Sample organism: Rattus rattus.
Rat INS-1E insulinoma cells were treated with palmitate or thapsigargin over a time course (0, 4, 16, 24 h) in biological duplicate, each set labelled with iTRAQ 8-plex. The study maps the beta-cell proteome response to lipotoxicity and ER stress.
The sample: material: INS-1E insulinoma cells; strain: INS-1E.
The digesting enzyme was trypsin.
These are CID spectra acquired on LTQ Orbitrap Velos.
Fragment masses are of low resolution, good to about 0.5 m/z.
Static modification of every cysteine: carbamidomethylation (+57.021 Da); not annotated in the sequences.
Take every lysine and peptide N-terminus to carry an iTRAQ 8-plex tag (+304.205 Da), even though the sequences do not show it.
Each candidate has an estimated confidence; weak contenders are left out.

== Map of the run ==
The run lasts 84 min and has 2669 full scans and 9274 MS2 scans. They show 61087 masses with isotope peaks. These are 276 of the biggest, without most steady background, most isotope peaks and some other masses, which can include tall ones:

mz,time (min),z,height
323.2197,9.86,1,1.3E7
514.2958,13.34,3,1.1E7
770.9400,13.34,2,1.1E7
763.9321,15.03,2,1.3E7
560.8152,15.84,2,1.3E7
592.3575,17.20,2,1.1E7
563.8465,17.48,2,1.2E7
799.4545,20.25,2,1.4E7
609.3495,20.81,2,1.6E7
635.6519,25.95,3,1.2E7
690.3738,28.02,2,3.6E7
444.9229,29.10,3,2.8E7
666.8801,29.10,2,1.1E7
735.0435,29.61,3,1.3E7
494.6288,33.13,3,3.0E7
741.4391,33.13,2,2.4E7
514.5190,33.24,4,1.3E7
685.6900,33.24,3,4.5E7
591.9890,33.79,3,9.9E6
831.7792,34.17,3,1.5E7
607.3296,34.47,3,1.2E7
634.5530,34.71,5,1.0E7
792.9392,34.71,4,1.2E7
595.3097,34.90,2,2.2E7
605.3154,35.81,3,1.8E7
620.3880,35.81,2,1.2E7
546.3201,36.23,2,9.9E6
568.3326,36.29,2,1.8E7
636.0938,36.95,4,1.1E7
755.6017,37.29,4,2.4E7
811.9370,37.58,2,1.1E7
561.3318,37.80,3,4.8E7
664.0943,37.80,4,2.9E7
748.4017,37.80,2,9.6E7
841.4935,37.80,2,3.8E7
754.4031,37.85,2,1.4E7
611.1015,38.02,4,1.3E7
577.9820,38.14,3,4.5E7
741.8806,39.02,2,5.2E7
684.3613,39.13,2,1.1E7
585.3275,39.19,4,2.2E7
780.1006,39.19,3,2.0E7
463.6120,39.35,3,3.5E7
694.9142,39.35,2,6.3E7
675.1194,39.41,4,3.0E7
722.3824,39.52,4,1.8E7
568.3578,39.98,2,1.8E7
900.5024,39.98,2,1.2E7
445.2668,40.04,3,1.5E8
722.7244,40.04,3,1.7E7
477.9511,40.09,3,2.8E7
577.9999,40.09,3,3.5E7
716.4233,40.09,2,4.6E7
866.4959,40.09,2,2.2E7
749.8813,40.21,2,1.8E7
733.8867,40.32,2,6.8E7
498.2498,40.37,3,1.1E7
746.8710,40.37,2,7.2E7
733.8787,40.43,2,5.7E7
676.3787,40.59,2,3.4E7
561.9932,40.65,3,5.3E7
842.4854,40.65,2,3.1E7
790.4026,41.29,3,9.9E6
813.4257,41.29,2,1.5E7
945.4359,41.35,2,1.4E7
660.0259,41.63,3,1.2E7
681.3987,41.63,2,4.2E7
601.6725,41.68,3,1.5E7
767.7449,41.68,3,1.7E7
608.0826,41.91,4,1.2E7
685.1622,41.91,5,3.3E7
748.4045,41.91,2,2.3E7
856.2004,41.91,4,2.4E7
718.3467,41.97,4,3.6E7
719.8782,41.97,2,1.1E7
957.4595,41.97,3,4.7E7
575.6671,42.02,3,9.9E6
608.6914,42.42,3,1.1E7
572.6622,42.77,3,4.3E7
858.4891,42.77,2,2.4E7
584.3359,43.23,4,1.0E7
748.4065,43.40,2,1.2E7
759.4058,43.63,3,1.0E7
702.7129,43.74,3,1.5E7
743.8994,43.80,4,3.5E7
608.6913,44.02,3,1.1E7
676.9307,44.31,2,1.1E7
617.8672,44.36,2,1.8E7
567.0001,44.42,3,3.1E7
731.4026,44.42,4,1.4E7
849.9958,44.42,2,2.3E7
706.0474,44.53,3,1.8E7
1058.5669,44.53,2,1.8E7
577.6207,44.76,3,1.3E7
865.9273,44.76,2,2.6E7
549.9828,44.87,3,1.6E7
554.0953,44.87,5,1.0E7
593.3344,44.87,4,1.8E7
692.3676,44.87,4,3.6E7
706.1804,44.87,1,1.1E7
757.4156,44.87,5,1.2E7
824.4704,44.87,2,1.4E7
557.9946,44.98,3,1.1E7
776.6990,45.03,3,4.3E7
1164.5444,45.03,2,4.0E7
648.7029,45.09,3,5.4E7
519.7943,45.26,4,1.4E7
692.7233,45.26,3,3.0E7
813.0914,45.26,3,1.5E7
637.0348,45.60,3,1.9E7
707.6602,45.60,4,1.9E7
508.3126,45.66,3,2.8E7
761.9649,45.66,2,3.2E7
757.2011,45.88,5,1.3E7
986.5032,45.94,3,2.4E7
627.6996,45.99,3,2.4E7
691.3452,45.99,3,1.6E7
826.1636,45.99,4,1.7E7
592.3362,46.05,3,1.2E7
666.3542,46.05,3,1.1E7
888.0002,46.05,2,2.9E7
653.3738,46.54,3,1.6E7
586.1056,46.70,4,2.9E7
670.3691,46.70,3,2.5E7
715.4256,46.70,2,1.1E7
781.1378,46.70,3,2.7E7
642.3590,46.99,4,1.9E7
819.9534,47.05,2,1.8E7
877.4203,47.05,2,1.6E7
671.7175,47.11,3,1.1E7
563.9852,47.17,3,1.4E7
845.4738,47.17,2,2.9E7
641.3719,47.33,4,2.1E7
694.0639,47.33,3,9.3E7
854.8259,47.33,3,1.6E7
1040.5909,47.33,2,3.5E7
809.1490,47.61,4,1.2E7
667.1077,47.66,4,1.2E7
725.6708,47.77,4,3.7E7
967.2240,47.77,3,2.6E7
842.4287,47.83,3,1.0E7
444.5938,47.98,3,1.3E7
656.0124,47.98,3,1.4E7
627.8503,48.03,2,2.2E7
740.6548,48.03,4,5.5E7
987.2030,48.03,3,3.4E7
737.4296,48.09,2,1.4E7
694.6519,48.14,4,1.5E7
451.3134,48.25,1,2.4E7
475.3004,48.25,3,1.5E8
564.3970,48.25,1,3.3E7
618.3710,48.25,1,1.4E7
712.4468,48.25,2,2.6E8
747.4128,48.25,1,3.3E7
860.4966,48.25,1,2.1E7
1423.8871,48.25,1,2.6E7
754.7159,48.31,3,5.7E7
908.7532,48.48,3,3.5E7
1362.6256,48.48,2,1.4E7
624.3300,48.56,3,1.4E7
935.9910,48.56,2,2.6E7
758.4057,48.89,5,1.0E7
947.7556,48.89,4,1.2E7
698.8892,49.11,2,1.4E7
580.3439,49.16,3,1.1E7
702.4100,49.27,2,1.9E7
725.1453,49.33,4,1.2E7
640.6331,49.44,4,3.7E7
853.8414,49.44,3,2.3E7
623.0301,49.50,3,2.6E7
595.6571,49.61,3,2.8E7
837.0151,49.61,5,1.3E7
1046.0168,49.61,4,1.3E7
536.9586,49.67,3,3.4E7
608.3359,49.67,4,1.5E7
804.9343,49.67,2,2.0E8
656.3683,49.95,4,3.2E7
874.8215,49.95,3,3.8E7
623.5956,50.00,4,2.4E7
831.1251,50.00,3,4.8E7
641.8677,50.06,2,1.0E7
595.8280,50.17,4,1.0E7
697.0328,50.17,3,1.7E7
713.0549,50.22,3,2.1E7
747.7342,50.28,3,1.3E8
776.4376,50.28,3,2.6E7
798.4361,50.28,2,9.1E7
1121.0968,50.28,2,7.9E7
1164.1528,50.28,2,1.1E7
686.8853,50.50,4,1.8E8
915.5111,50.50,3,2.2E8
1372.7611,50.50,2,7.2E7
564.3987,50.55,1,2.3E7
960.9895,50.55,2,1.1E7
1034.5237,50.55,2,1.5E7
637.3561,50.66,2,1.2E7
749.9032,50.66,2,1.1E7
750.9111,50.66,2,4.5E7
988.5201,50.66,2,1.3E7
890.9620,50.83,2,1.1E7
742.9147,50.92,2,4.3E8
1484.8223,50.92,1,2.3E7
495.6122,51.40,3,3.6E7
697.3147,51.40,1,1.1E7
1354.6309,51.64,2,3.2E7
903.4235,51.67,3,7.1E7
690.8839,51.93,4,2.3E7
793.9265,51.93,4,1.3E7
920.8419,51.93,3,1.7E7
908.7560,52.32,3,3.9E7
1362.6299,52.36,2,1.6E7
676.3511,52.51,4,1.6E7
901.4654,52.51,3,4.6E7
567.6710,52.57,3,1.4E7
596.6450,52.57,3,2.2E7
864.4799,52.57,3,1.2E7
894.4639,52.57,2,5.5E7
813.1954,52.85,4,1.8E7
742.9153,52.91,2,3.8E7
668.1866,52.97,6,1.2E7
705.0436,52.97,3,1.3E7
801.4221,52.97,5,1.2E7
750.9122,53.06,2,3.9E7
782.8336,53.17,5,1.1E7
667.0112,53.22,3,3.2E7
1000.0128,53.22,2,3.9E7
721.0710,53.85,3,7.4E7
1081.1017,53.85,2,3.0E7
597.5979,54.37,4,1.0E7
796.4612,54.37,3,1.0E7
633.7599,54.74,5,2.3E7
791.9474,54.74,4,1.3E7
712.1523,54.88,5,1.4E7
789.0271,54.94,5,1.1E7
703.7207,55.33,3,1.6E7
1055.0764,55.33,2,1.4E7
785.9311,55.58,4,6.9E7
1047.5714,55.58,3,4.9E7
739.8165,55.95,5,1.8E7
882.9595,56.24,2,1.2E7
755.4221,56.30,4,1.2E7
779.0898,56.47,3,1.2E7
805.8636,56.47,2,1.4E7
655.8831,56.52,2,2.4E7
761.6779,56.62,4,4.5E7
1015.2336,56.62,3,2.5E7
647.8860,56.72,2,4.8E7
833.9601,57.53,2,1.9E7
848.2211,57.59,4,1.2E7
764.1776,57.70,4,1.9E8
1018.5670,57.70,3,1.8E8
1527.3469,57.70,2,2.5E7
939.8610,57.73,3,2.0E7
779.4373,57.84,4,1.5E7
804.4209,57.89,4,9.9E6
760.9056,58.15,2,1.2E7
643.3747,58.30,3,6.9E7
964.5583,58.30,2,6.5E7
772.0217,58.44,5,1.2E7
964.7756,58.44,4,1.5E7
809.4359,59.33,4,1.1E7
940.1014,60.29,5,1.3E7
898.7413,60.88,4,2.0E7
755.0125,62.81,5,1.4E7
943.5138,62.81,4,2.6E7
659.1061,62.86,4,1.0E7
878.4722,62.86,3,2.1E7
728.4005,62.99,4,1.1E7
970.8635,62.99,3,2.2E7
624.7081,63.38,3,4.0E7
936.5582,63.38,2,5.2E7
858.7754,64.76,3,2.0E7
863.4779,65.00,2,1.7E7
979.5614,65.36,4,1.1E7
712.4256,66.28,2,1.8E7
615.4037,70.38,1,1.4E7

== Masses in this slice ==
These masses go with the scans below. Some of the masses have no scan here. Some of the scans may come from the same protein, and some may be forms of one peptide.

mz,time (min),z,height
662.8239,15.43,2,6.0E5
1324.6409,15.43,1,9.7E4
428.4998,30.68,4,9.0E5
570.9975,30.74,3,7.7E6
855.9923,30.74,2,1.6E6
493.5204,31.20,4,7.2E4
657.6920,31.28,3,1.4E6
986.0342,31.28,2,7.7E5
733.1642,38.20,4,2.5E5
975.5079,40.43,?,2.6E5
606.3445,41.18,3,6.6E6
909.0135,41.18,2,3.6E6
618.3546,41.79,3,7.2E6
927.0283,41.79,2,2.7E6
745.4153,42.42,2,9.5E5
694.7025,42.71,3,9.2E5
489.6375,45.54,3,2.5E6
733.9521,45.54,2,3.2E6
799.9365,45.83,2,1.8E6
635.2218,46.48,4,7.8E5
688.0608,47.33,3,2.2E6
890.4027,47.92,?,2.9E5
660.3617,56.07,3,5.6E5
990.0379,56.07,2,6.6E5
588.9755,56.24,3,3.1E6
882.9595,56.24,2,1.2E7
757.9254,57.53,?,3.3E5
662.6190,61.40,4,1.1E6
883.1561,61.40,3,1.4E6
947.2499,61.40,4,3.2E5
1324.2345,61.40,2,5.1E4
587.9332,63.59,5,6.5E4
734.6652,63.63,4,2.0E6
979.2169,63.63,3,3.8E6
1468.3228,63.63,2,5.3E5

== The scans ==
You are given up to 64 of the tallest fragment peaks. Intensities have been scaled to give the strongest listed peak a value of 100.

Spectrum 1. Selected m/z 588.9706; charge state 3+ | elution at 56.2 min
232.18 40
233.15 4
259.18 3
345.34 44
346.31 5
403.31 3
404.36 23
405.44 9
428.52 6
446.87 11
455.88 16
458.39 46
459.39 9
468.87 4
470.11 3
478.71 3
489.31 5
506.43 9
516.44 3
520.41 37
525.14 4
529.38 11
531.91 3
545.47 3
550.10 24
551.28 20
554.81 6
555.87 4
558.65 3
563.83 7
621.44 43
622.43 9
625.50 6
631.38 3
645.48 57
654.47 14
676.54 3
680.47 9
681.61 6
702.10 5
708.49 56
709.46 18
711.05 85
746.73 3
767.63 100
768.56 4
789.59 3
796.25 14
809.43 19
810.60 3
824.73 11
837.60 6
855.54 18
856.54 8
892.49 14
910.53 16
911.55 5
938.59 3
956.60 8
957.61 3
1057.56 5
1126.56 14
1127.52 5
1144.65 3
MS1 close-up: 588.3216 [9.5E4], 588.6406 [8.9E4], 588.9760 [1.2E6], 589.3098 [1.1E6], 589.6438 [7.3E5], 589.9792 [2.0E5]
Explained peaks: 232.18 (y2), 345.34 (y3), 458.39 (y4), 621.44 (y5), 708.49 (y6), 855.54 (y7), 428.52 (y7^2+), 956.60 (y8), 404.36 (b1), 680.47 (b3), 809.43 (b4), 910.53 (b5), 455.88 (b5^2+), 1057.56 (b6), 529.38 (b6^2+), 1144.65 (b7), 654.47 (b8^2+), 711.05 (b9^2+), 767.63 (b10^2+), 796.25 (b11^2+), 938.59 (y8-18), 892.49 (b5-18), 520.41 (b6-18^2+), 1126.56 (b7-18), 563.83 (b7-18^2+), 645.48 (b8-18^2+), 459.39 (y4 13C), 622.43 (y5 13C), 709.46 (y6 13C), 810.60 (b4 13C), 856.54 (y7 13C), 911.55 (b5 13C), 957.61 (y8 13C), 1127.52 (b7-18 13C)
Candidates, best first:
* VM[+15.9949]EETFSYLLGR, probability 0.90
Protein: Arginase-1 (Arg1, P07824, Rattus norvegicus)

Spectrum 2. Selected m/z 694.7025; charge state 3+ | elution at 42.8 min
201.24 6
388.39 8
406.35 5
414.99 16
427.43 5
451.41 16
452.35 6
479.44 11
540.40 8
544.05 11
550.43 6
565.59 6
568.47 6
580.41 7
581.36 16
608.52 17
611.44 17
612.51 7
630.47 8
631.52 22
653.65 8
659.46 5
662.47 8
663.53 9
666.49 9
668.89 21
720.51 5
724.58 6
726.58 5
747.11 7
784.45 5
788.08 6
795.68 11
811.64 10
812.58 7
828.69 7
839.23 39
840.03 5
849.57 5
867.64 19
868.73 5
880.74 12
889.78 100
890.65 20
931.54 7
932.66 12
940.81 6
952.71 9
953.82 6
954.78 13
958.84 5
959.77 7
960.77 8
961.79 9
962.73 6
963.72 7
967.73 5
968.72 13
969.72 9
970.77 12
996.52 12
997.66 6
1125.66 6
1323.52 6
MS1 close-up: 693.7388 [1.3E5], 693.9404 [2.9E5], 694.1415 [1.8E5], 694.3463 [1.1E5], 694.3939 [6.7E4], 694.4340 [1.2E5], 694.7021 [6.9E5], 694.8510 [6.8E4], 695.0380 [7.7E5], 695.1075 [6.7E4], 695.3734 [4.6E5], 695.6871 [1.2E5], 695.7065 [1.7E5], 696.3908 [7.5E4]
Explained peaks: 828.69 (y7), 414.99 (y7^2+), 479.44 (y8^2+), 544.05 (y9^2+), 608.52 (y10^2+), 795.68 (y14^2+), 839.23 (y15^2+), 406.35 (b1), 580.41 (b3), 996.52 (b7), 1125.66 (b8), 954.78 (b15^2+), 540.40 (y4-17), 611.44 (y5-17), 724.58 (y6-17), 720.51 (b5-18), 849.57 (b6-18), 1323.52 (b10-18), 662.47 (b10-18^2+), 867.64 (b14-18^2+ or b6), 612.51 (y5-17 13C), 997.66 (b7 13C)
Candidates, best first:
* TSSTGEEEESLAILRR, probability 0.99
Protein: Guanine nucleotide exchange factor DBS (Mcf2l, Q63406, Rattus norvegicus)

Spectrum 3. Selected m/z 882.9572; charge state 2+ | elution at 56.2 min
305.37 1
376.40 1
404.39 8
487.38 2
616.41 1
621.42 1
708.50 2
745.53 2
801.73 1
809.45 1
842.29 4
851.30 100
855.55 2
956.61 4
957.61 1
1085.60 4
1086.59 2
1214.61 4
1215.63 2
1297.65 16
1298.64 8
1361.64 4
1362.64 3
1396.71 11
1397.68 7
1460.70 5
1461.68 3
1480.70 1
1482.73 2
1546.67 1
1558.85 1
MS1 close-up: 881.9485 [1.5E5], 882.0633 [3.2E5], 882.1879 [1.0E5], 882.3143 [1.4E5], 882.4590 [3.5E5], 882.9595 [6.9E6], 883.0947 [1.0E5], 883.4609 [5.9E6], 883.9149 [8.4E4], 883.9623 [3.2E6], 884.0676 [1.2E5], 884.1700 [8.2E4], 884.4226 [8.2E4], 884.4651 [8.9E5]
The same neutral mass as scan 1, in a different charge state and at about the same time. The peaks in common include scan 1's b1, b4, y5, y6, y7 and y8.
Explained peaks: 621.42 (y5), 708.50 (y6), 855.55 (y7), 956.61 (y8), 1085.60 (y9), 1214.61 (y10), 1361.64 (y11), 404.39 (b1), 809.45 (b4), 376.40 (a1), 957.61 (y8 13C), 1086.59 (y9 13C), 1215.63 (y10 13C), 1362.64 (y11 13C)
Candidates, best first:
* VM[+15.9949]EETFSYLLGR, probability 0.90
Protein: Arginase-1 (Arg1, P07824, Rattus norvegicus)

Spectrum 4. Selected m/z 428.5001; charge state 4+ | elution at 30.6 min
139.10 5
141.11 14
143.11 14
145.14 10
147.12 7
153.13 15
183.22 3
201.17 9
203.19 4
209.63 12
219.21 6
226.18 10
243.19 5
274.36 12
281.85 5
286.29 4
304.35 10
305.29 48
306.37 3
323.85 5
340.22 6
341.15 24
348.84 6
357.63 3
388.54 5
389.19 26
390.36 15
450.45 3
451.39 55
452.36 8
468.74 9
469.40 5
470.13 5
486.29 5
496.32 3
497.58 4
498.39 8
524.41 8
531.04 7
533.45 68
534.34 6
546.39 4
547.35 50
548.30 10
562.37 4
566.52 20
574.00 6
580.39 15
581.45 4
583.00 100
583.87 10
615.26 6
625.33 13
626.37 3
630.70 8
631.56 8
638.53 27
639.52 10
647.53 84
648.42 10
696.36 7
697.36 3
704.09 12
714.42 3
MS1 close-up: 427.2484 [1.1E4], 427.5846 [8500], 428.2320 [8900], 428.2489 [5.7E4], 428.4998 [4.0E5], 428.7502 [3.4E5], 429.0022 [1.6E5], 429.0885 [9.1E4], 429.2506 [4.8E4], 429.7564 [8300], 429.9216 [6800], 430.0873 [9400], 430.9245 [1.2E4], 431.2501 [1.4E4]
Explained peaks: 451.39 (y1), 226.18 (y1^2+), 580.39 (y2), 468.74 (y5^2+), 533.45 (y6^2+), 583.00 (y7^2+), 389.19 (y7^3+), 647.53 (y8^2+), 547.35 (b2), 566.52 (b7^2+), 562.37 (y2-18), 638.53 (y8-18^2+), 452.36 (y1 13C), 548.30 (b2 13C), 581.45 (y2 13C)
Candidates, best first:
* LEVEREAEK, probability 0.99
Protein: Leucine-rich repeat-containing protein 59 (Lrrc59, Q5RJR8, Rattus norvegicus)

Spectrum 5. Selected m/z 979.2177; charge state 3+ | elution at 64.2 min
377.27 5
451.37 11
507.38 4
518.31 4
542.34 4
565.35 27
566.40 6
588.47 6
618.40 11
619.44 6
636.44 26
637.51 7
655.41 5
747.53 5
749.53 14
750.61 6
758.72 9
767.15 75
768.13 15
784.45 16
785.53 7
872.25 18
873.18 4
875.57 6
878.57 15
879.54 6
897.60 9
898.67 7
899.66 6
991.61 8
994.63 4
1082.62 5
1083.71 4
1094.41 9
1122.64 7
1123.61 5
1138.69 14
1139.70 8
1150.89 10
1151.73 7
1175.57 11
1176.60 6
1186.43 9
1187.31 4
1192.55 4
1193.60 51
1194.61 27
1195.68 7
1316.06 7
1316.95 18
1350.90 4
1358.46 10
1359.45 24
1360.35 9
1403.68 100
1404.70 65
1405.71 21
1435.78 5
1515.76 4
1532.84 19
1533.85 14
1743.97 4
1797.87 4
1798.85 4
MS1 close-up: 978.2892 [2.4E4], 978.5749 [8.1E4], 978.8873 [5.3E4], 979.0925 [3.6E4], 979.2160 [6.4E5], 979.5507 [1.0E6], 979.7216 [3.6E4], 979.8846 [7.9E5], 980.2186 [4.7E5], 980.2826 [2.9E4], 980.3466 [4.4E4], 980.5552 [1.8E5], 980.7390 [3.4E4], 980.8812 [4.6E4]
Explained peaks: 451.37 (y1), 565.35 (y2), 636.44 (y3), 749.53 (y4), 878.57 (y5), 991.61 (y6), 1138.69 (y7), 1435.78 (y10), 1532.84 (y11), 767.15 (y11^2+), 872.25 (y13^2+), 618.40 (b3), 747.53 (b4), 875.57 (b5), 518.31 (b6^2+), 1122.64 (b7), 1193.60 (b8), 1403.68 (b10), 1797.87 (b14), 1094.41 (b17^2+), 1186.43 (b19^2+), 1175.57 (b8-18), 1150.89 (b18^2+ or y18-18^2+), 566.40 (y2 13C), 637.51 (y3 13C), 750.61 (y4 13C), 879.54 (y5 13C), 1123.61 (b7 13C), 1139.70 (y7 13C), 1194.61 (b8 13C), 1404.70 (b10 13C), 1533.85 (y11 13C), 1798.85 (b14 13C)
Candidates, best first:
* SLIEQCSAPLPPSIFLELANK, probability 0.99
Protein: Farnesyl pyrophosphate synthase (Fdps, P05369, Rattus norvegicus)

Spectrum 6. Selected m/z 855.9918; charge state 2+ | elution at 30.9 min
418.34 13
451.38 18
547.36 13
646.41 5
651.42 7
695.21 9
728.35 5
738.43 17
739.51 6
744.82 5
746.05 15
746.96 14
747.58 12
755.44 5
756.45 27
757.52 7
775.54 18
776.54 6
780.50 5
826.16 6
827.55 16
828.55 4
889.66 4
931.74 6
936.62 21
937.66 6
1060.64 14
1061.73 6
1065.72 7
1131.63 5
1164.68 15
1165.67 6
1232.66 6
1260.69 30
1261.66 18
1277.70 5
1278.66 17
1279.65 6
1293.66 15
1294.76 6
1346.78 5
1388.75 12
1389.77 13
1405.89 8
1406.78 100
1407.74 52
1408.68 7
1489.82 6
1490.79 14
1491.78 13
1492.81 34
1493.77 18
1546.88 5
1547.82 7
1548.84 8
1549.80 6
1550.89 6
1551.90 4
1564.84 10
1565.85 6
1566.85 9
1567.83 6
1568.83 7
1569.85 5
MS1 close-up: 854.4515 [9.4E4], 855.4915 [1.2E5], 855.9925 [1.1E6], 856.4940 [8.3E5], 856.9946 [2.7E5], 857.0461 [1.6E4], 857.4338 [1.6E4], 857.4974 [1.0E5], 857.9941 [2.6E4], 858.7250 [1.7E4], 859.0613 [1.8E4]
Explained peaks: 451.38 (y1), 651.42 (y3), 780.50 (y4), 936.62 (y5), 1065.72 (y6), 1164.68 (y7), 1293.66 (y8), 418.34 (b1), 547.36 (b2), 646.41 (b3), 775.54 (b4), 1060.64 (b6), 1131.63 (b7), 1260.69 (b8), 1232.66 (a8), 776.54 (b4 13C), 937.66 (y5 13C), 1061.73 (b6 13C), 1165.67 (y7 13C), 1261.66 (b8 13C), 1294.76 (y8 13C)
Candidates, best first:
* LEVEREAEK, probability 0.99
Protein: Leucine-rich repeat-containing protein 59 (Lrrc59, Q5RJR8, Rattus norvegicus)

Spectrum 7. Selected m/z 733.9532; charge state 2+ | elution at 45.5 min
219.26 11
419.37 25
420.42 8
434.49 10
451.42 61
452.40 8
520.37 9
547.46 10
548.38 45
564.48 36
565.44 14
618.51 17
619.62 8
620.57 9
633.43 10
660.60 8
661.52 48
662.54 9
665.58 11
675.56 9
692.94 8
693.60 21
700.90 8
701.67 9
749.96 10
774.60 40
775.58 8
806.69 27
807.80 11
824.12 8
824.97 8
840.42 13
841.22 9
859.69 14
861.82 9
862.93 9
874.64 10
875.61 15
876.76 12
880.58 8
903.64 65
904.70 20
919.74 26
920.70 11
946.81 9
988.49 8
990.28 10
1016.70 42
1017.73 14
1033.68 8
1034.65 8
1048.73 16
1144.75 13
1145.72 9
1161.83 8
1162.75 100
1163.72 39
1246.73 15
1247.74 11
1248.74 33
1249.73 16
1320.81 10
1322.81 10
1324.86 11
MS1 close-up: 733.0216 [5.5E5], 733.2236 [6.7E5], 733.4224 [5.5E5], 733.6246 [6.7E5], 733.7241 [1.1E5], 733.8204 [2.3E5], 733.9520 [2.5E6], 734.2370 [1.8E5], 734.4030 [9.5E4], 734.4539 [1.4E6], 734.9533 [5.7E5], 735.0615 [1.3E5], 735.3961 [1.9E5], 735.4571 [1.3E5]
Explained peaks: 451.42 (y1), 564.48 (y2), 693.60 (y3), 806.69 (y4), 919.74 (y5), 1048.73 (y6), 419.37 (b1), 548.38 (b2), 661.52 (b3), 774.60 (b4), 903.64 (b5), 1016.70 (b6), 434.49 (y1-17), 547.46 (y2-17), 675.56 (y3-18), 520.37 (a2), 633.43 (a3), 875.61 (a5), 420.42 (b1 13C), 452.40 (y1 13C), 565.44 (y2 13C), 662.54 (b3 13C), 775.58 (b4 13C), 807.80 (y4 13C), 904.70 (b5 13C), 920.70 (y5 13C), 1017.73 (b6 13C)
Candidates, best first:
* NELLEIK, probability 0.50
* NEILELK, probability 0.50
Protein: Nucleoprotein TPR (Tpr, F1MA98, Rattus norvegicus) (or a close relative)

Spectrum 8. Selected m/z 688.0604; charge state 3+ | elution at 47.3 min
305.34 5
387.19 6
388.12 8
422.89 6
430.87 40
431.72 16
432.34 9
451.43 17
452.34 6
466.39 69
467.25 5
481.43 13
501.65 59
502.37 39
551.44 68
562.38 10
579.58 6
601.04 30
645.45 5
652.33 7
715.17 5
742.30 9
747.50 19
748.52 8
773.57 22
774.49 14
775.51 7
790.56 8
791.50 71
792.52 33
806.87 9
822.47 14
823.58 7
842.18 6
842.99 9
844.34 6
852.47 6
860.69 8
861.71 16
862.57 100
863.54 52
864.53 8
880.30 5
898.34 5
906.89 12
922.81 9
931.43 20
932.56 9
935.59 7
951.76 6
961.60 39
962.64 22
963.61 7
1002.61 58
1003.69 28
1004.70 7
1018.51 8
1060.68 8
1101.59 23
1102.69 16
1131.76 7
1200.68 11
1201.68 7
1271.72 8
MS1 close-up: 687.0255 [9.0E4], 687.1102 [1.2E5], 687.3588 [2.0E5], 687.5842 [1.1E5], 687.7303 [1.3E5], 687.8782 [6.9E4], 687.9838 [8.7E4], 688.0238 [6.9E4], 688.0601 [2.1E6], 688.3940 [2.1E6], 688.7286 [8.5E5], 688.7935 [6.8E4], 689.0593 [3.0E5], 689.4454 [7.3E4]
Explained peaks: 451.43 (y1), 791.50 (y4), 862.57 (y5), 961.60 (y6), 481.43 (y6^2+), 1060.68 (y7), 1131.76 (y8), 747.50 (b4), 430.87 (b5^2+), 931.43 (b6), 466.39 (b6^2+), 1002.61 (b7), 501.65 (b7^2+), 1101.59 (b8), 551.44 (b8^2+), 1200.68 (b9), 601.04 (b9^2+), 1271.72 (b10), 742.30 (b12^2+), 806.87 (b13^2+), 562.38 (y2-17), 645.45 (y3-17), 773.57 (y4-18), 452.34 (y1 13C), 748.52 (b4 13C), 792.52 (y4 13C), 863.54 (y5 13C), 932.56 (b6 13C), 962.64 (y6 13C), 1003.69 (b7 13C), 1102.69 (b8 13C), 1201.68 (b9 13C)
Candidates, best first:
* ANEQLAAVVAET[-18.0106]QK, probability 0.85
* ANEQLAAVVAE[-18.0106]TQK, probability 0.05
Protein: Arginase-1 (Arg1, P07824, Rattus norvegicus)

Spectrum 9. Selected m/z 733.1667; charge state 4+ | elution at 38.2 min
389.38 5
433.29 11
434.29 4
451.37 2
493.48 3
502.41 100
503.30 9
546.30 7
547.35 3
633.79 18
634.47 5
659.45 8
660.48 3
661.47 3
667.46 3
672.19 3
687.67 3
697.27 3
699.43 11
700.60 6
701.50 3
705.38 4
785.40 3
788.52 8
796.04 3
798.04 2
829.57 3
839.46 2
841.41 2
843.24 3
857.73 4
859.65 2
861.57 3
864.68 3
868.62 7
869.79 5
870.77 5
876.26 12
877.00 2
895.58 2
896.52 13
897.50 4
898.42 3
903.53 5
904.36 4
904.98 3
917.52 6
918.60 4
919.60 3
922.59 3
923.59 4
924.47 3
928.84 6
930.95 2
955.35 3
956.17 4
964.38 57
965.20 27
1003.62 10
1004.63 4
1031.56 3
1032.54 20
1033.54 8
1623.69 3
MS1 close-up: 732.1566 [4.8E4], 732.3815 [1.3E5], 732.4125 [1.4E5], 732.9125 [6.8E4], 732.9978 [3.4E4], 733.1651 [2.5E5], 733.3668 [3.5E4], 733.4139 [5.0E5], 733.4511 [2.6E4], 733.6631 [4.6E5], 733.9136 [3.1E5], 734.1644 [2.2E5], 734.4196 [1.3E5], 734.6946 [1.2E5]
Explained peaks: 389.38 (y4^2+), 1003.62 (y6), 502.41 (y6^2+), 868.62 (y10^2+), 633.79 (y11^3+), 433.29 (b1), 546.30 (b2), 659.45 (b3), 788.52 (b4), 917.52 (b5), 1031.56 (b6), 964.38 (b11^2+), 434.29 (b1 13C), 547.35 (b2 13C), 660.48 (b3 13C), 918.60 (b5 13C), 1004.63 (y6 13C)
Candidates, best first:
* QILEENYGQKDPEKVAR, probability 0.99
Protein: Farnesyl pyrophosphate synthase (Fdps, P05369, Rattus norvegicus)

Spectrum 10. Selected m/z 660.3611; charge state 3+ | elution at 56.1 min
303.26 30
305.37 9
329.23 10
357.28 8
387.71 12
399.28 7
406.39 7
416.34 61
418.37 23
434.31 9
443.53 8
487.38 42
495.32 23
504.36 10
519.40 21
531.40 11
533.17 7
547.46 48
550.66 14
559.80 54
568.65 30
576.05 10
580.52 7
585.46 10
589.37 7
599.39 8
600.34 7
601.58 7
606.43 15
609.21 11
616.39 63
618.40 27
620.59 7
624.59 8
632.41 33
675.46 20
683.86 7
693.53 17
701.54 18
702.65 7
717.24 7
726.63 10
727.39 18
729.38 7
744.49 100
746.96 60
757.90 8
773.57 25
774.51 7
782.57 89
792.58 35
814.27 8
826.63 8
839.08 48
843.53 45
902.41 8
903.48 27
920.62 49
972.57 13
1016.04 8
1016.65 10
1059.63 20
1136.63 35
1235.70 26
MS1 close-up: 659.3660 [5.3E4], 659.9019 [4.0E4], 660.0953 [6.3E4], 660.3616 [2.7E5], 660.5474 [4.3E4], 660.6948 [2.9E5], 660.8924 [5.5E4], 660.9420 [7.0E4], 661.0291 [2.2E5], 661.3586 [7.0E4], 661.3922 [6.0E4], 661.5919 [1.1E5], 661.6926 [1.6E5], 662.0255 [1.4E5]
Explained peaks: 303.26 (y2), 416.34 (y3), 487.38 (y4), 616.39 (y5), 744.49 (y6), 843.53 (y7), 972.57 (y8), 1059.63 (y9), 406.39 (b1), 519.40 (b2), 606.43 (b3), 693.53 (b4), 792.58 (b5), 920.62 (b6), 504.36 (b7^2+), 1136.63 (b8), 568.65 (b8^2+), 1235.70 (b9), 618.40 (b9^2+), 746.96 (b11^2+), 782.57 (b12^2+), 839.08 (b13^2+), 399.28 (y3-17), 599.39 (y5-17), 727.39 (y6-17), 585.46 (y10-18^2+), 675.46 (b4-18), 495.32 (b7-18^2+), 773.57 (b12-18^2+)
Candidates, best first:
* TLSSVQSEVQEALQR, probability 0.99
Protein: Nucleoprotein TPR (Tpr, F1MA98, Rattus norvegicus)

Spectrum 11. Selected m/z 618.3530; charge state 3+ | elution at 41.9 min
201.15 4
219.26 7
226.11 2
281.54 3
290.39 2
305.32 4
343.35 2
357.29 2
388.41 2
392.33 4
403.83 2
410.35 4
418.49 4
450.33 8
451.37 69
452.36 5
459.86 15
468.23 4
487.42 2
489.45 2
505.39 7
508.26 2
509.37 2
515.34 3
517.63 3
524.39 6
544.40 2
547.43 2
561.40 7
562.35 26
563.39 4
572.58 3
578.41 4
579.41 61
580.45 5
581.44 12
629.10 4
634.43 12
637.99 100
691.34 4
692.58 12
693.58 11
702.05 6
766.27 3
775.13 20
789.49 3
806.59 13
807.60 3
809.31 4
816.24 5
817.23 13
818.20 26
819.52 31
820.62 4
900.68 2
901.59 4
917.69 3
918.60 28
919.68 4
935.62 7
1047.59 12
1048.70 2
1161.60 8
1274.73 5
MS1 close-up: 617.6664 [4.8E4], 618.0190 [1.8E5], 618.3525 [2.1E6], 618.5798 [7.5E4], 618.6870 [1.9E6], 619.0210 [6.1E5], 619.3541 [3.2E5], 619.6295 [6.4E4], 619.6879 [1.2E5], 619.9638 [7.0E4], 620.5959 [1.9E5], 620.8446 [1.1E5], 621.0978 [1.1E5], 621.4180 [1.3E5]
Explained peaks: 451.37 (y1), 579.41 (y2), 692.58 (y3), 806.59 (y4), 403.83 (y4^2+), 935.62 (y5), 392.33 (b1), 505.39 (b2), 634.43 (b3), 691.34 (b4), 819.52 (b5), 410.35 (b5^2+), 918.60 (b6), 1047.59 (b7), 524.39 (b7^2+), 1161.60 (b8), 581.44 (b8^2+), 1274.73 (b9), 637.99 (b9^2+), 702.05 (b10^2+), 561.40 (y2-18), 562.35 (y2-17), 789.49 (y4-17), 487.42 (b2-18), 901.59 (b6-17), 515.34 (b7-18^2+), 452.36 (y1 13C), 563.39 (y2-17 13C), 580.45 (y2 13C), 807.60 (y4 13C), 820.62 (b5 13C), 919.68 (b6 13C), 1048.70 (b7 13C)
Candidates, best first:
* SLEGQVENLQK, probability 0.99
Protein: Nucleoprotein TPR (Tpr, F1MA98, Rattus norvegicus)

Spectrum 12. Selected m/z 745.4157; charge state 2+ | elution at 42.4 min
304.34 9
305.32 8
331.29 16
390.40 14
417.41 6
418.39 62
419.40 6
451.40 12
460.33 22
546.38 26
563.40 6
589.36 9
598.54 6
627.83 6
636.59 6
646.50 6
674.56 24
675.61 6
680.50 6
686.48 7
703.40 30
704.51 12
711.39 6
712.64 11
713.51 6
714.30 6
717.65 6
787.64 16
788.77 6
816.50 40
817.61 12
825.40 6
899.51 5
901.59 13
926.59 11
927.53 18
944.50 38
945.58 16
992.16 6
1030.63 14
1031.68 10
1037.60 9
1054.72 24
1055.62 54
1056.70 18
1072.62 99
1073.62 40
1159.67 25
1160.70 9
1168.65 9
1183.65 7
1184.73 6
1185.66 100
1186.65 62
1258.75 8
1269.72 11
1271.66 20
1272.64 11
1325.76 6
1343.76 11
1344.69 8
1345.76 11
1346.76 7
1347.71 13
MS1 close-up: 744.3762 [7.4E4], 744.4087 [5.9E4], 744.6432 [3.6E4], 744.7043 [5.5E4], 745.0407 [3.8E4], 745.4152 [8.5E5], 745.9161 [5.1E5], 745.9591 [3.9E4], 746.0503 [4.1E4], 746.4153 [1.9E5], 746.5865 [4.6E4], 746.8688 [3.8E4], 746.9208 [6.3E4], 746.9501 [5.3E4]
Explained peaks: 331.29 (y3), 460.33 (y4), 589.36 (y5), 703.40 (y6), 816.50 (y7), 944.50 (y8), 1072.62 (y9), 418.39 (b1), 546.38 (b2), 674.56 (b3), 787.64 (b4), 901.59 (b5), 1030.63 (b6), 1159.67 (b7), 1258.75 (b8), 686.48 (y6-17), 926.59 (y8-18), 927.53 (y8-17), 1055.62 (y9-17), 390.40 (a1), 646.50 (a3), 419.40 (b1 13C), 675.61 (b3 13C), 704.51 (y6 13C), 788.77 (b4 13C), 817.61 (y7 13C), 945.58 (y8 13C), 1031.68 (b6 13C), 1056.70 (y9-17 13C), 1073.62 (y9 13C), 1160.70 (b7 13C)
Candidates, best first:
* IQQLNEEVGR, probability 0.99
Protein: Nucleoprotein TPR (Tpr, F1MA98, Rattus norvegicus)

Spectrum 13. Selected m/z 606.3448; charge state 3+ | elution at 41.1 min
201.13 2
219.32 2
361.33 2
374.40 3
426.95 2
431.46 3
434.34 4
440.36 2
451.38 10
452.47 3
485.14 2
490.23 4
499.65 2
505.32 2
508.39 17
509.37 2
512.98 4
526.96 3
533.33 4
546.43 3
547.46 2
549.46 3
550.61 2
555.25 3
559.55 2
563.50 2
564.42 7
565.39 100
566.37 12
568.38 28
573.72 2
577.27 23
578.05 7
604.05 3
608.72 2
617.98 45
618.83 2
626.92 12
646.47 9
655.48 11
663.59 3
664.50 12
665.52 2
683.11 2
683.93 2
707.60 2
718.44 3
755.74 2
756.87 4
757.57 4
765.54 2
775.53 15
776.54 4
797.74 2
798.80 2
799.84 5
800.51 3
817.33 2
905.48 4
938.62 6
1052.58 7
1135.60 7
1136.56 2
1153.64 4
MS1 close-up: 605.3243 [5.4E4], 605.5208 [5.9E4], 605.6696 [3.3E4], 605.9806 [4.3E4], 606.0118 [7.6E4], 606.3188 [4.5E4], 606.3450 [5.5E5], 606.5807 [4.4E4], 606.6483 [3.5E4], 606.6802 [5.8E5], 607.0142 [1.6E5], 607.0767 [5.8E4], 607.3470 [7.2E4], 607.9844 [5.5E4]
Explained peaks: 451.38 (y1), 508.39 (y2), 565.39 (y3), 664.50 (y4), 765.54 (y5), 440.36 (y6^2+), 533.33 (b2), 775.53 (b4), 938.62 (b5), 1052.58 (b6), 526.96 (b6^2+), 1153.64 (b7), 626.92 (b8^2+), 655.48 (b9^2+), 757.57 (b4-18), 1135.60 (b7-18), 568.38 (b7-18^2+), 617.98 (b8-18^2+), 577.27 (b7^2+ or y8-18^2+), 452.47 (y1 13C), 509.37 (y2 13C), 566.37 (y3 13C), 665.52 (y4 13C), 776.54 (b4 13C), 1136.56 (b7-18 13C)
Candidates, best first:
* EVLEYNTVGGK, probability 0.99
Protein: Farnesyl pyrophosphate synthase (Fdps, P05369, Rattus norvegicus)

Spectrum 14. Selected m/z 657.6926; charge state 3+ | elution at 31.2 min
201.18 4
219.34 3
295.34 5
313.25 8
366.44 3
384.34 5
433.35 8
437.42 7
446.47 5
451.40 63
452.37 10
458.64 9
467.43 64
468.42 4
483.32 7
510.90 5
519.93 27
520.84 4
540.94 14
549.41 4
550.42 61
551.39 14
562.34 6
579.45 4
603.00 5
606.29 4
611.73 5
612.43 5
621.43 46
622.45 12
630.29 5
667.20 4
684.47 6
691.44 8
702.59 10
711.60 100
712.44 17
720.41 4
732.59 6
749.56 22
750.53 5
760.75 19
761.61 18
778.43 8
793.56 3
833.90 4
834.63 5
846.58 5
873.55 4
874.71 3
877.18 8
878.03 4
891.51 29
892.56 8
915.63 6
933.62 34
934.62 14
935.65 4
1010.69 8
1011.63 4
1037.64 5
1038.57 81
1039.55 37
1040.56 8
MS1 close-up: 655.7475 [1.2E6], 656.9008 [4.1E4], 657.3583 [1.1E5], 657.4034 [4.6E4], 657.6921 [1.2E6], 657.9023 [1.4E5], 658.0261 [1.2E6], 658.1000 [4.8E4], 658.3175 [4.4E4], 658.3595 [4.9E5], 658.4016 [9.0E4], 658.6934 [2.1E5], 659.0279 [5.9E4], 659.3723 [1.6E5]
Explained peaks: 451.40 (y1), 550.42 (y2), 621.43 (y3), 749.56 (y4), 933.62 (y6), 467.43 (y6^2+), 540.94 (y7^2+), 433.35 (b1), 562.34 (b2), 691.44 (b3), 778.43 (b4), 891.51 (b5), 1038.57 (b6), 519.93 (b6^2+), 711.60 (b10^2+), 915.63 (y6-18), 873.55 (b5-18), 702.59 (b10-18^2+), 452.37 (y1 13C), 551.39 (y2 13C), 622.45 (y3 13C), 750.53 (y4 13C), 874.71 (b5-18 13C), 892.56 (b5 13C), 934.62 (y6 13C), 1039.55 (b6 13C)
Candidates, best first:
* QEESLM[+15.9949]PSQAVK, probability 0.99
Protein: EH domain-containing protein 1 (Ehd1, Q641Z6, Rattus norvegicus)

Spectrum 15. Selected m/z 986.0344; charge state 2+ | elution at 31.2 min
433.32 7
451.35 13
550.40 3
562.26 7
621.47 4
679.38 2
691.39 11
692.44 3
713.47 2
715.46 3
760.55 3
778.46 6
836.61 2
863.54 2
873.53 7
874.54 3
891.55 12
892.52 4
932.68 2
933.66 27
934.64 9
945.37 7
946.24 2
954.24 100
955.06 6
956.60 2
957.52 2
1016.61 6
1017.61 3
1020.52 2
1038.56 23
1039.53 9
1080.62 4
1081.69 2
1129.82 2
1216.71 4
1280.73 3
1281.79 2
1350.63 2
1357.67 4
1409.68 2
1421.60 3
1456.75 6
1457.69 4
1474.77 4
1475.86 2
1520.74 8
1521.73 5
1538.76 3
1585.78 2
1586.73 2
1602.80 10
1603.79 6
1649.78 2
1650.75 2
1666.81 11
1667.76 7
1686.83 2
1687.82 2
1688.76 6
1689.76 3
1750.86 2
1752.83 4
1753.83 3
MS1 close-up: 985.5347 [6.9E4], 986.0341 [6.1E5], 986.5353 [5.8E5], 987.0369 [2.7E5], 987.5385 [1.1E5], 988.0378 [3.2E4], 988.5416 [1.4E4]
The same neutral mass as scan 14, in a different charge state and at about the same time. Shared peaks include that scan's b3, b4, b5, b6, y1, y2, y3 and y6.
Explained peaks: 451.35 (y1), 550.40 (y2), 621.47 (y3), 836.61 (y5), 933.66 (y6), 1080.62 (y7), 1280.73 (y9), 1538.76 (y11), 562.26 (b2), 691.39 (b3), 778.46 (b4), 891.55 (b5), 1038.56 (b6), 1350.63 (b9), 1421.60 (b10), 1520.74 (b11), 760.55 (b4-18), 873.53 (b5-18), 1020.52 (b6-18), 692.44 (b3 13C), 892.52 (b5 13C), 934.64 (y6 13C), 1039.53 (b6 13C), 1081.69 (y7 13C), 1281.79 (y9 13C)
Candidates, best first:
* QEESLM[+15.9949]PSQAVK, probability 0.99
Protein: EH domain-containing protein 1 (Ehd1, Q641Z6, Rattus norvegicus)

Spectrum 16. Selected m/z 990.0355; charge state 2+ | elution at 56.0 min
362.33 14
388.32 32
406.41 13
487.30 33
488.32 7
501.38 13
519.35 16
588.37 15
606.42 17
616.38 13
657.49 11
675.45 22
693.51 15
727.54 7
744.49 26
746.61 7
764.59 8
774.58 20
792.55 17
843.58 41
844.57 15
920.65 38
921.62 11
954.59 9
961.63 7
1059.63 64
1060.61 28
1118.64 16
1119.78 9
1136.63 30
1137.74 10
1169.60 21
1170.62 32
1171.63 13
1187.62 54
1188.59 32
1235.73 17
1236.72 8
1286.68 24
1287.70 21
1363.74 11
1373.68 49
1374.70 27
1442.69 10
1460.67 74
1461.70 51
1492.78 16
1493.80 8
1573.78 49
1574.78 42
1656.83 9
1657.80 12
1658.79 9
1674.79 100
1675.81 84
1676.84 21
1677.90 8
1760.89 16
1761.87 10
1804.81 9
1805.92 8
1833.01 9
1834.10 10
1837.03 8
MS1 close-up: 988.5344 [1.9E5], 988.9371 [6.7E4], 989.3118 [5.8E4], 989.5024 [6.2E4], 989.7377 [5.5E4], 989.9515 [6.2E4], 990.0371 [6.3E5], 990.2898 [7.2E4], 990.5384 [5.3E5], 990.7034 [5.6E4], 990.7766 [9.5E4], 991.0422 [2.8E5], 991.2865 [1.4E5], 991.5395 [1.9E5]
The same neutral mass as scan 10, at another charge and at about the same time. The peaks in common include scan 10's b6, b8, b9, y4, y5, y6, y7 and y9.
Explained peaks: 487.30 (y4), 616.38 (y5), 744.49 (y6), 843.58 (y7), 1059.63 (y9), 1187.62 (y10), 1286.68 (y11), 1373.68 (y12), 1460.67 (y13), 1573.78 (y14), 406.41 (b1), 519.35 (b2), 606.42 (b3), 693.51 (b4), 792.55 (b5), 920.65 (b6), 1136.63 (b8), 1235.73 (b9), 1363.74 (b10), 1492.78 (b11), 1804.81 (b14), 727.54 (y6-17), 954.59 (y8-18), 1169.60 (y10-18), 1442.69 (y13-18), 501.38 (b2-18), 588.37 (b3-18), 675.45 (b4-18), 774.58 (b5-18), 1118.64 (b8-18), 764.59 (a5), 488.32 (y4 13C), 844.57 (y7 13C), 921.62 (b6 13C), 1060.61 (y9 13C), 1119.78 (b8-18 13C), 1137.74 (b8 13C), 1188.59 (y10 13C), 1236.72 (b9 13C), 1287.70 (y11 13C), 1374.70 (y12 13C), 1461.70 (y13 13C), 1493.80 (b11 13C), 1574.78 (y14 13C), 1805.92 (b14 13C)
Candidates, best first:
* TLSSVQSEVQEALQR, probability 0.99
Protein: Nucleoprotein TPR (Tpr, F1MA98, Rattus norvegicus)

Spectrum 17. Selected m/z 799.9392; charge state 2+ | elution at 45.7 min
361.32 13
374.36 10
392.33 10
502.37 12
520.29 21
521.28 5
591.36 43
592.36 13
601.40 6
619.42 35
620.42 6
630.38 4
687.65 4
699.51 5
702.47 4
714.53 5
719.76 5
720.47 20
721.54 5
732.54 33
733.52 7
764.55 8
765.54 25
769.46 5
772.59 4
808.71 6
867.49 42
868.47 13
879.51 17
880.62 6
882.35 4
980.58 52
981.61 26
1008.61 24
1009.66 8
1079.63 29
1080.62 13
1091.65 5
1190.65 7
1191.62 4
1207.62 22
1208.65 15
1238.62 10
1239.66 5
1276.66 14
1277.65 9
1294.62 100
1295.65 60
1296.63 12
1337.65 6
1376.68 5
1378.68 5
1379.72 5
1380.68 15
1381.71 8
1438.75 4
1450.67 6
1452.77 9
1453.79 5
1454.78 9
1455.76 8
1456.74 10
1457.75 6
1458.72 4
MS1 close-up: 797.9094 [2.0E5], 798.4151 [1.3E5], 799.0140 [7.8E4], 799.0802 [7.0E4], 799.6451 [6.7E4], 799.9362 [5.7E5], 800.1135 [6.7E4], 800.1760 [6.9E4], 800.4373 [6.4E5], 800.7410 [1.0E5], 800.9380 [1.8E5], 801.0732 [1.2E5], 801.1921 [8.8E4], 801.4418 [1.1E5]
Explained peaks: 361.32 (y3), 591.36 (y5), 720.47 (y6), 867.49 (y7), 980.58 (y8), 1079.63 (y9), 1207.62 (y10), 392.33 (b1), 520.29 (b2), 619.42 (b3), 732.54 (b4), 879.51 (b5), 1008.61 (b6), 1238.62 (b8), 1337.65 (b9), 702.47 (y6-18), 1190.65 (y10-17), 502.37 (b2-18), 601.40 (b3-18), 714.53 (b4-18), 1091.65 (b7-18), 521.28 (b2 13C), 592.36 (y5 13C), 620.42 (b3 13C), 721.54 (y6 13C), 733.52 (b4 13C), 868.47 (y7 13C), 880.62 (b5 13C), 981.61 (y8 13C), 1009.66 (b6 13C), 1080.62 (y9 13C), 1191.62 (y10-17 13C), 1208.65 (y10 13C), 1239.66 (b8 13C)
Candidates, best first:
* SQVLFETEVSR, probability 0.99
Protein: Heat shock 70 kDa protein 13 (Hspa13, O35162, Rattus norvegicus)

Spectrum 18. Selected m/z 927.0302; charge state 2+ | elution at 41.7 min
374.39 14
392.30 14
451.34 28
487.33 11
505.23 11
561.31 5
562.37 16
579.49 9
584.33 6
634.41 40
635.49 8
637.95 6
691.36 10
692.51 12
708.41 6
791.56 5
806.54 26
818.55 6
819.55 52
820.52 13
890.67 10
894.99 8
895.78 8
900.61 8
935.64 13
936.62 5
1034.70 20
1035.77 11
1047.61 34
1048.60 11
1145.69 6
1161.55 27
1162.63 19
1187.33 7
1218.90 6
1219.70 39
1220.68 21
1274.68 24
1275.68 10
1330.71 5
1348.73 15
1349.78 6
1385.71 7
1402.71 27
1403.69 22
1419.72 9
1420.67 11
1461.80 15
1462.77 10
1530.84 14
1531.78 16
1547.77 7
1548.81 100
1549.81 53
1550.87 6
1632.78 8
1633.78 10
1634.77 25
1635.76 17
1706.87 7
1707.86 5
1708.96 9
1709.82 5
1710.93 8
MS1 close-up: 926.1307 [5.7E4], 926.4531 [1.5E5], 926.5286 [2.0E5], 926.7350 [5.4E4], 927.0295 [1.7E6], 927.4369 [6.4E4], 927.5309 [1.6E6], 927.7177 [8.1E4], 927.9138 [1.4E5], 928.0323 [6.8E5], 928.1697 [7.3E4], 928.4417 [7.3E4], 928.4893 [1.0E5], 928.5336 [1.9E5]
The same neutral mass as scan 11, at another charge and at about the same time. Recurring here: that scan's b7, b8, b9, y1, y2, y3, y4 and y5.
Explained peaks: 451.34 (y1), 579.49 (y2), 692.51 (y3), 806.54 (y4), 935.64 (y5), 1034.70 (y6), 1219.70 (y8), 1348.73 (y9), 1461.80 (y10), 392.30 (b1), 505.23 (b2), 634.41 (b3), 691.36 (b4), 819.55 (b5), 1047.61 (b7), 1161.55 (b8), 1274.68 (b9), 1402.71 (b10), 561.31 (y2-18), 562.37 (y2-17), 1145.69 (y7-17), 1330.71 (y9-18), 487.33 (b2-18), 900.61 (b6-18), 1385.71 (b10-17), 791.56 (a5), 635.49 (b3 13C), 820.52 (b5 13C), 936.62 (y5 13C), 1035.77 (y6 13C), 1048.60 (b7 13C), 1220.68 (y8 13C), 1275.68 (b9 13C), 1349.78 (y9 13C), 1403.69 (b10 13C), 1462.77 (y10 13C)
Candidates, best first:
* SLEGQVENLQK, probability 0.99
Protein: Nucleoprotein TPR (Tpr, F1MA98, Rattus norvegicus)

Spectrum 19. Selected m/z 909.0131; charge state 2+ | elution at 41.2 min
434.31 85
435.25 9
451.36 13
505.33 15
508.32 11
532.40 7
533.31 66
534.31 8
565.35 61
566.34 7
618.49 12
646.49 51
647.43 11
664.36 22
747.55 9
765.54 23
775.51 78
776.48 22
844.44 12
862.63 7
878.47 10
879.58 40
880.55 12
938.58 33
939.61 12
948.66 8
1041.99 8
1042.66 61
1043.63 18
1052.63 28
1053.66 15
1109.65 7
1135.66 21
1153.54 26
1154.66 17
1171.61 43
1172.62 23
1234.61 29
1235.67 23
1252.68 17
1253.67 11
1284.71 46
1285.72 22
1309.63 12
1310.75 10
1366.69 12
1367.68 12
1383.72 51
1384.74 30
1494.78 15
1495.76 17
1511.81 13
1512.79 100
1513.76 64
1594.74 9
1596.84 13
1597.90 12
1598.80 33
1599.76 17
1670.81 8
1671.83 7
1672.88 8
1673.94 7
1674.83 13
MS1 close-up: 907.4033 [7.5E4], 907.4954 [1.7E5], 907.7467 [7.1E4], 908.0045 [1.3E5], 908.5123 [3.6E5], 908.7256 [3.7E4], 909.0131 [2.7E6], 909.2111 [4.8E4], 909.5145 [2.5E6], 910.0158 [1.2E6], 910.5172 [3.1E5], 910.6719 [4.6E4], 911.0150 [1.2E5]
Same neutral mass as scan 13, at another charge and at about the same time. Recurring here: scan 13's b4, b5, b6, y1, y2, y3, y4 and y5.
Explained peaks: 451.36 (y1), 508.32 (y2), 565.35 (y3), 664.36 (y4), 765.54 (y5), 879.58 (y6), 1042.66 (y7), 1171.61 (y8), 1284.71 (y9), 1383.72 (y10), 434.31 (b1), 533.31 (b2), 646.49 (b3), 775.51 (b4), 938.58 (b5), 1052.63 (b6), 1252.68 (b8), 1309.63 (b9), 1366.69 (b10), 862.63 (y6-17), 1135.66 (b7-18), 505.33 (a2), 618.49 (a3), 747.55 (a4 or y5-18), 435.25 (b1 13C), 534.31 (b2 13C), 566.34 (y3 13C), 776.48 (b4 13C), 880.55 (y6 13C), 939.61 (b5 13C), 1043.63 (y7 13C), 1053.66 (b6 13C), 1172.62 (y8 13C), 1253.67 (b8 13C), 1285.72 (y9 13C), 1310.75 (b9 13C), 1367.68 (b10 13C), 1384.74 (y10 13C)
Candidates, best first:
* EVLEYNTVGGK, probability 0.99
Protein: Farnesyl pyrophosphate synthase (Fdps, P05369, Rattus norvegicus)

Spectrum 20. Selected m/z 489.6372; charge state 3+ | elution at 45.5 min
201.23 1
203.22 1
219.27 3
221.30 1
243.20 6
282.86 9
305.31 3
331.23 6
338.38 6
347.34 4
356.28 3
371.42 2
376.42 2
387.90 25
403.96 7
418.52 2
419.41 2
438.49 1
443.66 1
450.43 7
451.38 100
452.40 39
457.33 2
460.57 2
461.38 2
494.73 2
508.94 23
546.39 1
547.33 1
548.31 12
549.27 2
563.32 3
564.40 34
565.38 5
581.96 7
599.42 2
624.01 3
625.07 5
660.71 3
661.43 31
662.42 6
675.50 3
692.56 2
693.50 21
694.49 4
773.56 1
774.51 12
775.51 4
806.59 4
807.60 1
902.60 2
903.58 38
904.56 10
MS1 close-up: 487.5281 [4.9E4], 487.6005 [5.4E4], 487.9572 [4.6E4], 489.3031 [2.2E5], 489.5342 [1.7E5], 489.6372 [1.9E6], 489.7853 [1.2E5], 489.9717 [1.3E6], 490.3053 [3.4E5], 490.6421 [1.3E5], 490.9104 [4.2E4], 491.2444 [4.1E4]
Explained peaks: 451.38 (y1), 564.40 (y2), 282.86 (y2^2+), 693.50 (y3), 347.34 (y3^2+), 806.59 (y4), 403.96 (y4^2+), 548.31 (b2), 661.43 (b3), 774.51 (b4), 387.90 (b4^2+), 903.58 (b5), 508.94 (b6^2+), 675.50 (y3-18), 549.27 (b2 13C), 565.38 (y2 13C), 662.42 (b3 13C), 694.49 (y3 13C), 775.51 (b4 13C), 807.60 (y4 13C), 904.56 (b5 13C)
Candidates, best first:
* NELLEIK, probability 0.45
* NEILELK, probability 0.45
Protein: Nucleoprotein TPR (Tpr, F1MA98, Rattus norvegicus) (or a close relative)

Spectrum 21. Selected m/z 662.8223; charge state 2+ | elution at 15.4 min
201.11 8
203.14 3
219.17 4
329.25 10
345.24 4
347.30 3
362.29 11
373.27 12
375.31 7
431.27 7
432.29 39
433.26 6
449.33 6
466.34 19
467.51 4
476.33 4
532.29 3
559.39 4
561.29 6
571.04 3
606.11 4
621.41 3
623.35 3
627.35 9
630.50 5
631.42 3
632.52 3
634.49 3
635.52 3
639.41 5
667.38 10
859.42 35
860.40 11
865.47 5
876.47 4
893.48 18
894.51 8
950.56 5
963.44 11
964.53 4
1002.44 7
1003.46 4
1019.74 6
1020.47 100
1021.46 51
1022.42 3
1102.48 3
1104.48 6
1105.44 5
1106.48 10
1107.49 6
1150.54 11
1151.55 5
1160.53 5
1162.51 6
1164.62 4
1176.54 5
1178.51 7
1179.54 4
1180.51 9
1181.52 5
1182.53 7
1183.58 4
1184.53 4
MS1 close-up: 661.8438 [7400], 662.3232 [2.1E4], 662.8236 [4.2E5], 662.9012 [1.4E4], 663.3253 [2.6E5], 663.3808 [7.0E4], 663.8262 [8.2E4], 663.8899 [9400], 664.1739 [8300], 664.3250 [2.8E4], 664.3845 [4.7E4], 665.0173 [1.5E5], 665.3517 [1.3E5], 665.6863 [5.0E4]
Explained peaks: 375.31 (y3), 432.29 (y4), 561.29 (y5), 876.47 (y7), 963.44 (y8), 362.29 (b1), 449.33 (b2), 667.38 (b3), 893.48 (b5), 950.56 (b6), 1150.54 (b8), 859.42 (y7-17), 431.27 (b2-18), 639.41 (a3), 865.47 (a5), 433.26 (y4 13C), 860.40 (y7-17 13C), 894.51 (b5 13C), 964.53 (y8 13C), 1151.55 (b8 13C)
Candidates, best first:
* GSW[+31.9898]PEGAER, probability 0.90
Protein: Microtubule-associated protein 1A (Map1a, P34926, Rattus norvegicus)

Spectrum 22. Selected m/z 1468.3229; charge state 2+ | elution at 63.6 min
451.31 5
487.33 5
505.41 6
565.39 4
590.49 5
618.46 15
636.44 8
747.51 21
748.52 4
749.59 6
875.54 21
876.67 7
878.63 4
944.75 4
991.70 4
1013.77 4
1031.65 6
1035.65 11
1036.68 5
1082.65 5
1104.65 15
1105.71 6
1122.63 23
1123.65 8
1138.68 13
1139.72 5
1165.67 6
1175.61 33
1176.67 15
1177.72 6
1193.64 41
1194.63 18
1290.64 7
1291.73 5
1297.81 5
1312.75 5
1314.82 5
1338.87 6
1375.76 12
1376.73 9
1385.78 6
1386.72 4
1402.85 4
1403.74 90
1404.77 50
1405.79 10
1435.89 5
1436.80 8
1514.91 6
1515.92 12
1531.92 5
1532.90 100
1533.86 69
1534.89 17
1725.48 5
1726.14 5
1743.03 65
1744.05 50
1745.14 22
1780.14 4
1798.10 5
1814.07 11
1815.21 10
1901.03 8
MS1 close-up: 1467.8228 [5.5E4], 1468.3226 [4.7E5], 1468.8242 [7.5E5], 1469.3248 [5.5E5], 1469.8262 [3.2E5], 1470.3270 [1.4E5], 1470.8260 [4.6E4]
Same neutral mass as scan 5, at another charge. Shared peaks include scan 5's y2, y3, y4, y5, y6, y7, y10 and y11.
Explained peaks: 451.31 (y1), 565.39 (y2), 636.44 (y3), 749.59 (y4), 878.63 (y5), 991.70 (y6), 1138.68 (y7), 1338.87 (y9), 1435.89 (y10), 1532.90 (y11), 1743.03 (y13), 1814.07 (y14), 1901.03 (y15), 505.41 (b2), 618.46 (b3), 747.51 (b4), 875.54 (b5), 1035.65 (b6), 1122.63 (b7), 1193.64 (b8), 1290.64 (b9), 1403.74 (b10), 1798.10 (b14), 1514.91 (y11-18), 1515.92 (y11-17), 1726.14 (y13-17), 487.33 (b2-18), 1104.65 (b7-18), 1175.61 (b8-18), 1385.78 (b10-18), 590.49 (a3), 1165.67 (a8), 1375.76 (a10), 748.52 (b4 13C), 876.67 (b5 13C), 1036.68 (b6 13C), 1123.65 (b7 13C), 1139.72 (y7 13C), 1194.63 (b8 13C), 1291.73 (b9 13C), 1404.77 (b10 13C), 1533.86 (y11 13C), 1744.05 (y13 13C), 1815.21 (y14 13C)
Candidates, best first:
* SLIEQCSAPLPPSIFLELANK, probability 0.99
Protein: Farnesyl pyrophosphate synthase (Fdps, P05369, Rattus norvegicus)

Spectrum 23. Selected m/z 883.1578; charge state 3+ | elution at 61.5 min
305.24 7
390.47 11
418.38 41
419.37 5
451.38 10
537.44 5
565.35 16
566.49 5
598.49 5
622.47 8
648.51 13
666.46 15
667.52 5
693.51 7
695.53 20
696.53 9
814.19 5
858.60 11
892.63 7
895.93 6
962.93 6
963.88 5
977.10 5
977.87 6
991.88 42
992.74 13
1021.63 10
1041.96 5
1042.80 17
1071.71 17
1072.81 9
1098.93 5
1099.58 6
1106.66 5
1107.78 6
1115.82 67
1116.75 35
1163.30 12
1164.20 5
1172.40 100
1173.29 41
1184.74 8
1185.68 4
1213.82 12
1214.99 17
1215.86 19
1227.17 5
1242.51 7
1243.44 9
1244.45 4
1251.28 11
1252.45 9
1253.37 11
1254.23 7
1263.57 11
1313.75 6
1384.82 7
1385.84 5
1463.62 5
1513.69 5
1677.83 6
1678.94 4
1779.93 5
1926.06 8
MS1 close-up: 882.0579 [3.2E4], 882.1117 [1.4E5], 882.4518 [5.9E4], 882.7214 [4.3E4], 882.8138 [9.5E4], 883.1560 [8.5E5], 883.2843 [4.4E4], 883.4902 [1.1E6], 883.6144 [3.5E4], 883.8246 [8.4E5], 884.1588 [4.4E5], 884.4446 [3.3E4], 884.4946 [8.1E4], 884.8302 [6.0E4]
Explained peaks: 451.38 (y1), 598.49 (y2), 695.53 (y3), 858.60 (y4), 1071.71 (y6), 1184.74 (y7), 1313.75 (y8), 1384.82 (y9), 814.19 (y11^2+), 991.88 (y14^2+), 1115.82 (y16^2+), 418.38 (b1), 565.35 (b2), 666.46 (b3), 892.63 (b5), 1021.63 (b6), 977.10 (b14^2+), 390.47 (a1), 537.44 (a2), 648.51 (b3-18 or y8-18^2+), 419.37 (b1 13C), 566.49 (b2 13C), 667.52 (b3 13C), 696.53 (y3 13C), 1072.81 (y6 13C), 1185.68 (y7 13C), 1385.84 (y9 13C)
Candidates, best first:
* IFTPEELEAEIGRYPFK, probability 0.99
Protein: Heat shock 70 kDa protein 13 (Hspa13, O35162, Rattus norvegicus)

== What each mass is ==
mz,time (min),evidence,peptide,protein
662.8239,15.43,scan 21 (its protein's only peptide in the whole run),GSW[+31.9898]PEGAER,Map1a (rests on one peptide)
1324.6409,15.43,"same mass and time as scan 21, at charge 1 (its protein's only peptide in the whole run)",GSW[+31.9898]PEGAER,Map1a (rests on one peptide)
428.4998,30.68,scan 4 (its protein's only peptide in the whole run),LEVEREAEK,Lrrc59 (rests on one peptide)
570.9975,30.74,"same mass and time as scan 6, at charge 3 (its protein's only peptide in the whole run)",LEVEREAEK,Lrrc59 (rests on one peptide)
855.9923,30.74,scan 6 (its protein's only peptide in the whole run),LEVEREAEK,Lrrc59 (rests on one peptide)
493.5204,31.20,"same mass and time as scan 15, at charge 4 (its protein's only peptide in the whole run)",QEESLM[+15.9949]PSQAVK,Ehd1 (rests on one peptide)
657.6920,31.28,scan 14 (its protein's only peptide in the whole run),QEESLM[+15.9949]PSQAVK,Ehd1 (rests on one peptide)
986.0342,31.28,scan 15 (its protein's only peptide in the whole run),QEESLM[+15.9949]PSQAVK,Ehd1 (rests on one peptide)
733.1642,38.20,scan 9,QILEENYGQKDPEKVAR,Fdps
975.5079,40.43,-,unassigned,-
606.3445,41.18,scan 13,EVLEYNTVGGK,Fdps
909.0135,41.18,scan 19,EVLEYNTVGGK,Fdps
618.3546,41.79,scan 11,SLEGQVENLQK,Tpr
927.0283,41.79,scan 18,SLEGQVENLQK,Tpr
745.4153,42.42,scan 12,IQQLNEEVGR,Tpr
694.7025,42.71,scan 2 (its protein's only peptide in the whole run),TSSTGEEEESLAILRR,Mcf2l (rests on one peptide)
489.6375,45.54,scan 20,NELLEIK (I or L uncertain),Tpr (or a close relative)
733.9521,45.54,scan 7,NELLEIK (I or L uncertain),Tpr (or a close relative)
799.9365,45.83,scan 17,SQVLFETEVSR,Hspa13
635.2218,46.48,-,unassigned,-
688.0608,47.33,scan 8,ANEQLAAVVAET[-18.0106]QK (site uncertain),Arg1
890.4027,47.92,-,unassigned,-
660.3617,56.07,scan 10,TLSSVQSEVQEALQR,Tpr
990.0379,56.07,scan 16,TLSSVQSEVQEALQR,Tpr
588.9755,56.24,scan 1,VM[+15.9949]EETFSYLLGR,Arg1
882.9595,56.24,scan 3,VM[+15.9949]EETFSYLLGR,Arg1
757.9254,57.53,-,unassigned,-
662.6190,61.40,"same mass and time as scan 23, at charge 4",IFTPEELEAEIGRYPFK,Hspa13
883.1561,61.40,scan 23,IFTPEELEAEIGRYPFK,Hspa13
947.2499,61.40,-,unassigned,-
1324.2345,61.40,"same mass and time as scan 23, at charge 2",IFTPEELEAEIGRYPFK,Hspa13
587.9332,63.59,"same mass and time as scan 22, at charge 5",SLIEQCSAPLPPSIFLELANK,Fdps
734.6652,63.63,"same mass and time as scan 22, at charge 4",SLIEQCSAPLPPSIFLELANK,Fdps
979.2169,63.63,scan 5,SLIEQCSAPLPPSIFLELANK,Fdps
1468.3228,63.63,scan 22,SLIEQCSAPLPPSIFLELANK,Fdps

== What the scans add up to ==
- Scans 1, 3 and 8: 2 peptides of Arginase-1 (Arg1, P07824, Rattus norvegicus). These scans cover residues 76-89 and 211-222 of its 323 residues.
- Scans 5, 9, 13, 19 and 22: 3 peptides of Farnesyl pyrophosphate synthase (Fdps, P05369, Rattus norvegicus). These scans cover residues 47-57, 284-300 and 327-347 of its 353 residues.
- Scans 7, 10, 11, 12, 16, 18 and 20: 4 peptides of Nucleoprotein TPR (Tpr, F1MA98, Rattus norvegicus). These scans cover residues 217-223, 1039-1053, 1368-1377 and 1491-1501 of its 2360 residues. 1 of the peptides could also come from a close relative.
- Scans 17 and 23: 2 peptides of Heat shock 70 kDa protein 13 (Hspa13, O35162, Rattus norvegicus). These scans cover residues 106-122 and 357-367 of its 471 residues.